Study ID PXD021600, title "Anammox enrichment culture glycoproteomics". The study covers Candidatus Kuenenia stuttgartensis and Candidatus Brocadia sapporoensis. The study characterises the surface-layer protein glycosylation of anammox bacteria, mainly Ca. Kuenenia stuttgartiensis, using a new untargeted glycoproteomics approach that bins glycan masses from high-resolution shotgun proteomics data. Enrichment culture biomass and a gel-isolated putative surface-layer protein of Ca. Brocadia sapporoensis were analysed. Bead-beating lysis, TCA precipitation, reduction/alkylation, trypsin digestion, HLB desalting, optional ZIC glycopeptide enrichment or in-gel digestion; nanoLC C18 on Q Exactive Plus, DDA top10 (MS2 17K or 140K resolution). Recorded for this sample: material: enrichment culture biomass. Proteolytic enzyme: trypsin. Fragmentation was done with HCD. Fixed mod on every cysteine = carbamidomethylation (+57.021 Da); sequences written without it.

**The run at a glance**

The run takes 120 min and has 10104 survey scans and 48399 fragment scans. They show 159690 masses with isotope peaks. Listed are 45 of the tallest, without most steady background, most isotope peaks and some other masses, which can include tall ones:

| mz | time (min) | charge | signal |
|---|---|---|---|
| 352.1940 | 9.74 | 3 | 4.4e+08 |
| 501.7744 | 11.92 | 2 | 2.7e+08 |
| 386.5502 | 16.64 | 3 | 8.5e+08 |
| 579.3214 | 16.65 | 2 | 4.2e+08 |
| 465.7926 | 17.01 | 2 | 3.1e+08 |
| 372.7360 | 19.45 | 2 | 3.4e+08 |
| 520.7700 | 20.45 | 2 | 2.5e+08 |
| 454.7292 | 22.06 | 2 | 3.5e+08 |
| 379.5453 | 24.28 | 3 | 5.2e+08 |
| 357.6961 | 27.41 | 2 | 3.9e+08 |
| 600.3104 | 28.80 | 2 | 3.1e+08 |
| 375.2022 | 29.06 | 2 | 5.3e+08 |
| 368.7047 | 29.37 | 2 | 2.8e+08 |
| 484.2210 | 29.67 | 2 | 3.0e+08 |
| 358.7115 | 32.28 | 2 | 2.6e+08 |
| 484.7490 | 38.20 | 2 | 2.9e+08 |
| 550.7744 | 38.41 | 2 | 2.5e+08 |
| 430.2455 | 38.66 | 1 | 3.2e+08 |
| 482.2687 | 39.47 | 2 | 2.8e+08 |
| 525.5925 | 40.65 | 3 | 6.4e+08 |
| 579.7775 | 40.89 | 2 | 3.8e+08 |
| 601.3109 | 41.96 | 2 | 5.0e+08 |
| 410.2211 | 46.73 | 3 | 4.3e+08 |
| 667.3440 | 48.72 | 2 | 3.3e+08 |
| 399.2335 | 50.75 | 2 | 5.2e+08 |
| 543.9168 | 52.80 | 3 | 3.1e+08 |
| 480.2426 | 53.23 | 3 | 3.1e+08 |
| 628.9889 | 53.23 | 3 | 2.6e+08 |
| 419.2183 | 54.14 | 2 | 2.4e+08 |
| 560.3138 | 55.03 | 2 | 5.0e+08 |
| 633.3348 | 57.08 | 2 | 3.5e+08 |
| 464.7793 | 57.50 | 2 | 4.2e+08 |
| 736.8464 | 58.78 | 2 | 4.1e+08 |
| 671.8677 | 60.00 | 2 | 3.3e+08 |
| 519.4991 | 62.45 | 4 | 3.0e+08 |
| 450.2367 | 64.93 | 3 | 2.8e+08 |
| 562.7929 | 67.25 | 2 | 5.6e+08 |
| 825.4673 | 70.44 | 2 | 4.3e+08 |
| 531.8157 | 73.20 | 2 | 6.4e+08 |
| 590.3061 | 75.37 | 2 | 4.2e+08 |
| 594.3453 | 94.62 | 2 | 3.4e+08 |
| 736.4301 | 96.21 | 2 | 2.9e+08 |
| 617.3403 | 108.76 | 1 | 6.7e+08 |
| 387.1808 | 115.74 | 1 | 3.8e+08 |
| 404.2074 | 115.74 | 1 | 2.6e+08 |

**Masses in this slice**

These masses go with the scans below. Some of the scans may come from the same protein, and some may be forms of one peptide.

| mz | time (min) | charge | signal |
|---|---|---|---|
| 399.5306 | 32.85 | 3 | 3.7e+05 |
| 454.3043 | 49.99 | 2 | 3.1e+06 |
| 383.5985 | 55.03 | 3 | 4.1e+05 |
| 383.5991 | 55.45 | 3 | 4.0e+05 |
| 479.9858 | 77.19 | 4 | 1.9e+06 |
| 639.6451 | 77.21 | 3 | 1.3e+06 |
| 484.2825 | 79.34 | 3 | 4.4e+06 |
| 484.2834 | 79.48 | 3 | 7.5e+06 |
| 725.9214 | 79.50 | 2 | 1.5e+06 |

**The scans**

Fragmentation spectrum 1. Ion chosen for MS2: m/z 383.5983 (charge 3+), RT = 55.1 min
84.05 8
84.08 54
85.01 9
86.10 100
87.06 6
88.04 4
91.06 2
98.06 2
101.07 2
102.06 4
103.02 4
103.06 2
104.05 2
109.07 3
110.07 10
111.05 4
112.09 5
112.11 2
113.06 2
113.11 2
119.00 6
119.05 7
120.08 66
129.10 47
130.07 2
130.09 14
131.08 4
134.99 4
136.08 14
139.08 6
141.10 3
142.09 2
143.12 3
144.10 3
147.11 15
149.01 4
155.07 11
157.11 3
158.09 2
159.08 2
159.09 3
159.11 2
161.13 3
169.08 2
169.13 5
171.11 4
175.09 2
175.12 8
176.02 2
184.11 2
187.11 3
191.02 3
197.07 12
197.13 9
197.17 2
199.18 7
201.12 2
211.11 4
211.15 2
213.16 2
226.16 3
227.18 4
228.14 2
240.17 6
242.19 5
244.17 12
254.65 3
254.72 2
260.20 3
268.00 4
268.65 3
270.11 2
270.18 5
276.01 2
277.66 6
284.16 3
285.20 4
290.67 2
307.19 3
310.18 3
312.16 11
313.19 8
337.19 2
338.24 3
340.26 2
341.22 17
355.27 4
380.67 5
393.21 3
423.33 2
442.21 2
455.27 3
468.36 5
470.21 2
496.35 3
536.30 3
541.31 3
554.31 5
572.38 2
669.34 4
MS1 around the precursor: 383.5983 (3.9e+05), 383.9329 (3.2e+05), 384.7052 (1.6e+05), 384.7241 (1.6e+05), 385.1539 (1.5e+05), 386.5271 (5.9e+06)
Peak labels:
mz,ion
147.11,y1+
244.17,y2+
341.22,y3+
171.11,y3++
455.27,y4+
228.14,y4++
242.19,b2+
355.27,b3+
468.36,b4+
129.10,y1-H2O+
130.09,y1-NH3+
226.16,y2-H2O+
338.24,b3-NH3+
169.13,b3-H2O++
340.26,IIL internal
84.08,imm. K-NH3
86.10,imm. L/I
87.06,imm. N
Proposed peptides:
  IKIILLNPPK [99%]

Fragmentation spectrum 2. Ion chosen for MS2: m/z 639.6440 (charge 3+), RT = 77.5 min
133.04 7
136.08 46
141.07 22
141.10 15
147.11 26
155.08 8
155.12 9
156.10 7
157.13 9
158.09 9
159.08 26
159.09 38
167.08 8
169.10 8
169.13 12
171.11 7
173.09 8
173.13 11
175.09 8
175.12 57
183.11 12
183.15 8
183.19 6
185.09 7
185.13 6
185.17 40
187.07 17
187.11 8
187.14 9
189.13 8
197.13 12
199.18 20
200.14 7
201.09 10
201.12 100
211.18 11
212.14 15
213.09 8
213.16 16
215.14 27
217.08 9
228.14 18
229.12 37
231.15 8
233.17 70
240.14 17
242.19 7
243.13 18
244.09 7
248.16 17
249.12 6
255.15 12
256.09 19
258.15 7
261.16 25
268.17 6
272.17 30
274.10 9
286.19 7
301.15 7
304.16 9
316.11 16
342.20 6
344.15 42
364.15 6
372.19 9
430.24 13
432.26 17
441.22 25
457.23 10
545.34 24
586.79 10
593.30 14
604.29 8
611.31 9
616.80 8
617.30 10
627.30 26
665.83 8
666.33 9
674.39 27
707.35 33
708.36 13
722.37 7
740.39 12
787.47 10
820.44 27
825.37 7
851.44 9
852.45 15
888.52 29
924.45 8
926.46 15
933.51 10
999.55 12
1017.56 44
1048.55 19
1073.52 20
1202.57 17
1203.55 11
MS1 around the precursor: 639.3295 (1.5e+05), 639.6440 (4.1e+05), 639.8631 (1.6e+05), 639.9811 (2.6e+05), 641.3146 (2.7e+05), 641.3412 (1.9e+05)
Peak labels:
mz,ion
175.12,y1+
304.16,y2+
441.22,y3+
627.30,y4+
740.39,y5+
926.46,y7+
1073.52,y8+
1202.57,y9+
665.83,y10++
722.37,y11++
159.08,b2+
274.10,b3+
158.09,y1-NH3+
141.07,b2-H2O+
256.09,b3-H2O+
159.09,imm. W
666.33,y10++ iso1
Proposed peptides:
  GTDAEIKEFGELWHER [99%]

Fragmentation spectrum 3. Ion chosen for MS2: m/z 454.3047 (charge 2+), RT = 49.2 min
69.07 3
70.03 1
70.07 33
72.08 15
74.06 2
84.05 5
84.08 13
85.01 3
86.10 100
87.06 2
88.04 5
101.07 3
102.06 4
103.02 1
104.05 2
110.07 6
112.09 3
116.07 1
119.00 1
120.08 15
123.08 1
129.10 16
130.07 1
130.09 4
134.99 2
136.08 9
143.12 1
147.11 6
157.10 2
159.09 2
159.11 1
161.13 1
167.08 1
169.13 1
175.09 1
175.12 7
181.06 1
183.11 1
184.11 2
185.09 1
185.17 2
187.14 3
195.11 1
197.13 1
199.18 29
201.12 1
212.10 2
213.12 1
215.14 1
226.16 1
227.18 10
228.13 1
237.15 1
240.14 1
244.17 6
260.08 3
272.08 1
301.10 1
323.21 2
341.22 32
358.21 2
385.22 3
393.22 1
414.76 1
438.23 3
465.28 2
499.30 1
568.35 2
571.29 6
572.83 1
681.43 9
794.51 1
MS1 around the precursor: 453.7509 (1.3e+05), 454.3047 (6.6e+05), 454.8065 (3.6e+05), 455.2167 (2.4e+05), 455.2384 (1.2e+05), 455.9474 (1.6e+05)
Relative to scan 1, this peptide measures about 241.18 Da lighter. Recurring here: that scan's y1+, y2+, y3+ and y4++. Moved by the same mass: that scan's b4+ to 227.18 (b2+ here).
Peak labels:
mz,ion
147.11,y1+
244.17,y2+
341.22,y3+
228.13,y4++
568.35,y5+
681.43,y6+
794.51,y7+
227.18,b2+
129.10,y1-H2O+
130.09,y1-NH3+
226.16,y2-H2O+
323.21,y3-H2O+
438.23,y4-NH3+
199.18,a2+
184.11,NP-CO internal
195.11,PP internal
212.10,NP internal
70.07,imm. P
84.08,imm. K-NH3
86.10,imm. L/I
87.06,imm. N
Proposed peptides:
  IILLNPPK [99%]

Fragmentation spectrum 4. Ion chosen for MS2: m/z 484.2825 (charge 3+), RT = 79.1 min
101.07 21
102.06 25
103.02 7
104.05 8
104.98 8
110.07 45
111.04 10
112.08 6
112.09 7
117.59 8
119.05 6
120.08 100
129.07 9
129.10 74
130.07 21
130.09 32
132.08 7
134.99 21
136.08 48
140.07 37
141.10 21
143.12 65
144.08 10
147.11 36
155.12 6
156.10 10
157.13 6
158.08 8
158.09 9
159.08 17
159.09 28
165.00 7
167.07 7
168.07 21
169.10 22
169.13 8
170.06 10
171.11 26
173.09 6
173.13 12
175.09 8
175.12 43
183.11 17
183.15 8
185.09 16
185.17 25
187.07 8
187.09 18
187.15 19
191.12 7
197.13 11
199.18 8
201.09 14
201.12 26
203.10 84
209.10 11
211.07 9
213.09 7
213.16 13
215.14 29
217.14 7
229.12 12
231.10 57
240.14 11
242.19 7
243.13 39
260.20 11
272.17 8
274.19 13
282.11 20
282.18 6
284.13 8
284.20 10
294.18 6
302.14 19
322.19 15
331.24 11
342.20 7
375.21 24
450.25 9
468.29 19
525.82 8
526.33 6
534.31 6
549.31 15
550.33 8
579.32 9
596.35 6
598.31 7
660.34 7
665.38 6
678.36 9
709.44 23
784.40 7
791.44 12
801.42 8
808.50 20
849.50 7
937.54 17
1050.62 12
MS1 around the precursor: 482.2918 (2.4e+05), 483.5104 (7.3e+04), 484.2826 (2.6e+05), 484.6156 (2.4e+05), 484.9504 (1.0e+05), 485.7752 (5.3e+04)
Peak labels:
mz,ion
147.11,y1+
260.20,y2+
331.24,y3+
468.29,y4+
596.35,y5+
709.44,y6+
808.50,y7+
937.54,y8+
1050.62,y9+
525.82,y9++
231.10,b2+
302.14,b3+
129.10,y1-H2O+
130.09,y1-NH3+
242.19,y2-H2O+
579.32,y5-NH3+
213.09,b2-H2O+
284.13,b3-H2O+
203.10,a2+
284.20,AVL internal
322.19,HAI internal
342.20,VLE internal
450.25,IQHA internal
101.07,imm. Q
102.06,imm. E
110.07,imm. H
Proposed peptides:
  TEAVLEVIQHAIK [99%]

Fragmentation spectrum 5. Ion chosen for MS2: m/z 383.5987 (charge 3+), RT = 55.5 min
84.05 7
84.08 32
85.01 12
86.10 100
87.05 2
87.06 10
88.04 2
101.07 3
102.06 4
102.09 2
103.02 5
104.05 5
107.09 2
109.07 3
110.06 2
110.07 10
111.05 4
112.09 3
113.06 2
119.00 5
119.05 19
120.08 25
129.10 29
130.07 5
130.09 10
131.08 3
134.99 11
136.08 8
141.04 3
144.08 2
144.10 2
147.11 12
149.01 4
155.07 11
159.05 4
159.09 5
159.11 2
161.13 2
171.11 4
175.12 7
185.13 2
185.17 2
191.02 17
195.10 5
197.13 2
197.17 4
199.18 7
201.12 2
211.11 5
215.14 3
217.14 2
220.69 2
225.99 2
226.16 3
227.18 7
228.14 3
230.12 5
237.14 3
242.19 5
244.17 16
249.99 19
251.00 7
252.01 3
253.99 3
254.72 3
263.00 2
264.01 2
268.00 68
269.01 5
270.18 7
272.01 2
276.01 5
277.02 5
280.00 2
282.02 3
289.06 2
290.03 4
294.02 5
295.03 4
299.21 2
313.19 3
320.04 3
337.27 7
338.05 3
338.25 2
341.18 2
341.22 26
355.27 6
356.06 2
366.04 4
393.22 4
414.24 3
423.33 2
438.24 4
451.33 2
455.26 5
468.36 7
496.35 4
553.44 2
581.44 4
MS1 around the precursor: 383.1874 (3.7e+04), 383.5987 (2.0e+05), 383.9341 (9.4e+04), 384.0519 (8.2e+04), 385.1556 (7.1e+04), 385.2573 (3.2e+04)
Same precursor as scan 1 and at about the same time. Recurring here: that scan's b3+, b4+, y1+, y2+, y3+, y3++, y4+ and y4++.
Peak labels:
mz,ion
147.11,y1+
244.17,y2+
341.22,y3+
171.11,y3++
455.26,y4+
228.14,y4++
242.19,b2+
355.27,b3+
468.36,b4+
581.44,b5+
129.10,y1-H2O+
130.09,y1-NH3+
226.16,y2-H2O+
438.24,y4-NH3+
338.25,b3-NH3+
451.33,b4-NH3+
553.44,a5+
84.08,imm. K-NH3
86.10,imm. L/I
87.06,imm. N
Proposed peptides:
  IKIILLNPPK [99%]

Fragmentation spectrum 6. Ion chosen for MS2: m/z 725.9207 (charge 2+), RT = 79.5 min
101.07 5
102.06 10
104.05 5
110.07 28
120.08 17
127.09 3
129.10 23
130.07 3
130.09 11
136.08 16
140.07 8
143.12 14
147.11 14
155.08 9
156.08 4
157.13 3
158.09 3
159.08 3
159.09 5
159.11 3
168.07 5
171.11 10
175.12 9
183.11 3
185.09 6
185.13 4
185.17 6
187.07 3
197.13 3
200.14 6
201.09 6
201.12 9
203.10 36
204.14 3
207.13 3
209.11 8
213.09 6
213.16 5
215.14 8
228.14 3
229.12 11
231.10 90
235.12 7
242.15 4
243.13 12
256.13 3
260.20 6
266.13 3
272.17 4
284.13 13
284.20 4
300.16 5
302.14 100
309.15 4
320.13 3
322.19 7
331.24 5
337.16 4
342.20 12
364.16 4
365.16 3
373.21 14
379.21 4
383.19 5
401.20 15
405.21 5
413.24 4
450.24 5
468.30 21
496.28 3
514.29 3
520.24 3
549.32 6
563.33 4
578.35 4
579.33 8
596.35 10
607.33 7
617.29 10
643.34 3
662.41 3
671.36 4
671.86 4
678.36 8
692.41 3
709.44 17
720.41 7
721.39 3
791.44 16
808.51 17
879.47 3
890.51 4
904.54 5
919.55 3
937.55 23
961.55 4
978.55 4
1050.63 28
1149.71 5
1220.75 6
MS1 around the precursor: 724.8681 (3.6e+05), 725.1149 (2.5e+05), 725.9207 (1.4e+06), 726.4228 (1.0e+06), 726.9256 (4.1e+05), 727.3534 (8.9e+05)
The same neutral mass as scan 4, at another charge and at about the same time. The peaks in common include scan 4's y2+, y3+, y4+, y5+, y6+, y7+, y8+ and y9+.
Peak labels:
mz,ion
147.11,y1+
260.20,y2+
331.24,y3+
468.30,y4+
596.35,y5+
709.44,y6+
808.51,y7+
937.55,y8+
1050.63,y9+
1149.71,y10+
1220.75,y11+
231.10,b2+
302.14,b3+
401.20,b4+
514.29,b5+
643.34,b6+
129.10,y1-H2O+
130.09,y1-NH3+
579.33,y5-NH3+
692.41,y6-NH3+
213.09,b2-H2O+
284.13,b3-H2O+
383.19,b4-H2O+
496.28,b5-H2O+
203.10,a2+
373.21,a4+
143.12,AV-CO internal
157.13,AI-CO internal
171.11,AV internal
185.13,AI internal
185.17,VL-CO internal
201.09,EA internal
201.12,EV-CO internal
209.11,HA internal
213.16,VL internal
215.14,LE-CO internal
229.12,EV internal
242.15,IQ internal
243.13,LE internal
266.13,QH internal
284.20,AVL internal
300.16,EAV internal
322.19,HAI internal
337.16,QHA internal
342.20,VLE internal
379.21,IQH internal
413.24,EAVL internal
101.07,imm. Q
102.06,imm. E
110.07,imm. H
Proposed peptides:
  TEAVLEVIQHAIK [99%]

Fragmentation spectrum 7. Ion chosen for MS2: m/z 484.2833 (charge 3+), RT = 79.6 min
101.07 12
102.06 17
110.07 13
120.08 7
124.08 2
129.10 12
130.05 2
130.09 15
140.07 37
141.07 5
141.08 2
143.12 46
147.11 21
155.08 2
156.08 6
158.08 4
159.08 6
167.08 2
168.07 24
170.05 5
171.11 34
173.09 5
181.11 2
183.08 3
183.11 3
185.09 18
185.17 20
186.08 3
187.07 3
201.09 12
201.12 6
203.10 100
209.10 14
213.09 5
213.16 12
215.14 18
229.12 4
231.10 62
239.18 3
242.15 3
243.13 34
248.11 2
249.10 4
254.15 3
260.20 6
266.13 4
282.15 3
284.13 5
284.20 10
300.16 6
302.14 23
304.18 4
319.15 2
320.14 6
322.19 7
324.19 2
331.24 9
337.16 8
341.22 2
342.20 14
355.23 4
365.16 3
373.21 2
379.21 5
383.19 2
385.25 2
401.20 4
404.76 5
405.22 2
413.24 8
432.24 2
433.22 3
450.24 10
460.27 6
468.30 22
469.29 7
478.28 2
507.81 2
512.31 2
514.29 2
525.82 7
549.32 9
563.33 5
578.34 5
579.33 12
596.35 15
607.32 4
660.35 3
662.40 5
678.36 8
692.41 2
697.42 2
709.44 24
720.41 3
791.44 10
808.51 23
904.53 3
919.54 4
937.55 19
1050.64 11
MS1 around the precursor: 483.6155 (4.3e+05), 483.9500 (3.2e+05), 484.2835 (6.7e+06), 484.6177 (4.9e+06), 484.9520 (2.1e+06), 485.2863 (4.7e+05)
The same neutral mass as scan 6, at another charge and at about the same time. Recurring here: that scan's y2+, y3+, y4+, y5+, y6+, y7+, y8+ and y9+.
Peak labels:
mz,ion
147.11,y1+
260.20,y2+
331.24,y3+
468.30,y4+
596.35,y5+
709.44,y6+
355.23,y6++
808.51,y7+
404.76,y7++
937.55,y8+
1050.64,y9+
525.82,y9++
231.10,b2+
302.14,b3+
401.20,b4+
514.29,b5+
129.10,y1-H2O+
130.09,y1-NH3+
579.33,y5-NH3+
692.41,y6-NH3+
919.54,y8-H2O+
460.27,y8-H2O++
213.09,b2-H2O+
284.13,b3-H2O+
383.19,b4-H2O+
203.10,a2+
373.21,a4+
478.28,precursor-H2O+++
143.12,AV-CO internal
171.11,AV internal
173.09,EA-CO internal
181.11,HA-CO internal
183.08,EA-H2O internal
185.17,VL-CO internal
201.09,EA internal
201.12,EV-CO internal
209.10,HA internal
213.16,VL internal
215.14,LE-CO internal
229.12,EV internal
242.15,IQ internal
243.13,LE internal
266.13,QH internal
282.15,EAV-H2O internal
284.20,AVL internal
300.16,EAV internal
322.19,HAI internal
324.19,VLE-H2O internal
337.16,QHA internal
341.22,VIQ internal
342.20,VLE internal
379.21,IQH internal
413.24,EAVL internal
101.07,imm. Q
102.06,imm. E
110.07,imm. H
Proposed peptides:
  TEAVLEVIQHAIK [99%]

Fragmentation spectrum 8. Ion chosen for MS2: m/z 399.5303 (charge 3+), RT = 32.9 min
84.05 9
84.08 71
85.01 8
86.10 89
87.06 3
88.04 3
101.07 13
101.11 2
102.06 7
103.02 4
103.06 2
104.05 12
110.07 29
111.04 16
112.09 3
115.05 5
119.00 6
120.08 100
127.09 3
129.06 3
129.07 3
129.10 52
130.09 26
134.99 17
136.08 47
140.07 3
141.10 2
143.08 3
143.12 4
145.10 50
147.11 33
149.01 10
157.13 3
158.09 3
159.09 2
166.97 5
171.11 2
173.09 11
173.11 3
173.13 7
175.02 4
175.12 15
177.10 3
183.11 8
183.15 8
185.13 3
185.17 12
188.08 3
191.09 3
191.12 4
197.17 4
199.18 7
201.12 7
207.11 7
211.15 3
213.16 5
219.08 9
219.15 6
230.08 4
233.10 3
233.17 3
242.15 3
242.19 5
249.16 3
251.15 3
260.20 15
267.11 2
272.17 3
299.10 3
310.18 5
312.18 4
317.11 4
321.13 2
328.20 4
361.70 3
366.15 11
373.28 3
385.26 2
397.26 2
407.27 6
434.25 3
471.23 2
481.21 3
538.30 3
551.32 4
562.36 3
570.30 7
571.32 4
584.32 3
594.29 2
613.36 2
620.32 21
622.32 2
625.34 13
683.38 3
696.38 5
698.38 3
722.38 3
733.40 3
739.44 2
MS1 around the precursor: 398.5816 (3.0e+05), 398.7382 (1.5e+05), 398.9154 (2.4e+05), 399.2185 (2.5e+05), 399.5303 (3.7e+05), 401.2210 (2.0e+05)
Peak labels: no ion series assigned
Proposed peptides: not identified

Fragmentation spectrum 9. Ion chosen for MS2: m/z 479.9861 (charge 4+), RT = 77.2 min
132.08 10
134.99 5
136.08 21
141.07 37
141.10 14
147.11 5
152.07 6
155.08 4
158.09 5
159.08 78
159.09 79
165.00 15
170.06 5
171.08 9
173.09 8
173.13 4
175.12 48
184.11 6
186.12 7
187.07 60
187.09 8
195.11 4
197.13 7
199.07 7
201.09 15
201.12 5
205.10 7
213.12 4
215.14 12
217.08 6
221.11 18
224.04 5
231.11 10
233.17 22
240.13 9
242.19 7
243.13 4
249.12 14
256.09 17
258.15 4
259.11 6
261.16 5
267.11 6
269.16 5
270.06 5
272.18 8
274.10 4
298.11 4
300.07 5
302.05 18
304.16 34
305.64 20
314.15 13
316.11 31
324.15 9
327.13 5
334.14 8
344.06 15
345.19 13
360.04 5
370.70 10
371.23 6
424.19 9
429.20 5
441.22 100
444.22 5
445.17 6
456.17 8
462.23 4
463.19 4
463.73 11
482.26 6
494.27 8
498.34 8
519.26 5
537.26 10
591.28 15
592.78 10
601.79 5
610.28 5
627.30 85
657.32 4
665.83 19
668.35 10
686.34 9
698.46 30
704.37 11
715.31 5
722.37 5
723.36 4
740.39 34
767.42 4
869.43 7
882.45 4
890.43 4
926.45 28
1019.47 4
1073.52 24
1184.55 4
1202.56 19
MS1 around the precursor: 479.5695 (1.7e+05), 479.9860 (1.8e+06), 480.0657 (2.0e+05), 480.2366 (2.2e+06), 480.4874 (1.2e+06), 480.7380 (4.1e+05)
The same neutral mass as scan 2, in a different charge state and at about the same time. The peaks in common include that scan's y3+, y4+, y5+, y7+, y8+, y9+, y10++ and y11++.
Peak labels:
mz,ion
175.12,y1+
304.16,y2+
441.22,y3+
221.11,y3++
627.30,y4+
314.15,y4++
740.39,y5+
370.70,y5++
869.43,y6+
926.45,y7+
463.73,y7++
1073.52,y8+
537.26,y8++
1202.56,y9+
601.79,y9++
665.83,y10++
444.22,y10+++
722.37,y11++
159.08,b2+
274.10,b3+
158.09,y1-NH3+
424.19,y3-NH3+
610.28,y4-NH3+
305.64,y4-NH3++
723.36,y5-NH3+
1184.55,y9-H2O+
592.78,y9-H2O++
657.32,y10-NH3++
141.07,b2-H2O+
256.09,b3-H2O+
327.13,b4-H2O+
456.17,b5-H2O+
173.09,AE-CO internal
187.07,DA internal
199.07,TD-H2O internal
201.09,AE internal
205.10,FG internal
215.14,EI-CO internal
217.08,TD internal
240.13,KE-H2O internal
242.19,IK internal
243.13,EI internal
258.15,KE internal
267.11,HE internal
298.11,DAE-H2O internal
316.11,DAE internal
324.15,WH internal
334.14,EFG internal
371.23,EIK internal
429.20,DAEI internal
462.23,KEFG internal
463.19,EFGE internal
159.09,imm. W
Proposed peptides:
  GTDAEIKEFGELWHER [99%]

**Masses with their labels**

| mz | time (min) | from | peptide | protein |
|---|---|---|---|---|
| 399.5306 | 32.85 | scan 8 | no label | - |
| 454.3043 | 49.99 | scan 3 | IILLNPPK | Formylmethanofuran dehydrogenase subunit E domain-containing protein (Q1PXB3) |
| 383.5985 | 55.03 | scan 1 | IKIILLNPPK | Formylmethanofuran dehydrogenase subunit E domain-containing protein (Q1PXB3) |
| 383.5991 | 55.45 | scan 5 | IKIILLNPPK | Formylmethanofuran dehydrogenase subunit E domain-containing protein (Q1PXB3) |
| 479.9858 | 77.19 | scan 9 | GTDAEIKEFGELWHER | Formylmethanofuran dehydrogenase subunit E domain-containing protein (Q1PXB3) |
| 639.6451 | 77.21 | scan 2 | GTDAEIKEFGELWHER | Formylmethanofuran dehydrogenase subunit E domain-containing protein (Q1PXB3) |
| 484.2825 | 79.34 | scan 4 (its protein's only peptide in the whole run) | TEAVLEVIQHAIK | atpE (rests on one peptide) |
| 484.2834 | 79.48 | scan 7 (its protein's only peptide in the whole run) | TEAVLEVIQHAIK | atpE (rests on one peptide) |
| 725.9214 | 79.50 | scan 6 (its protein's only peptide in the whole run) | TEAVLEVIQHAIK | atpE (rests on one peptide) |

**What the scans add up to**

- Scans 1, 2, 3, 5 and 9: 3 peptides of Formylmethanofuran dehydrogenase subunit E domain-containing protein (kustc1129, Q1PXB3, Kuenenia stuttgartiensis). These scans cover residues 186-211 of its 220 residues.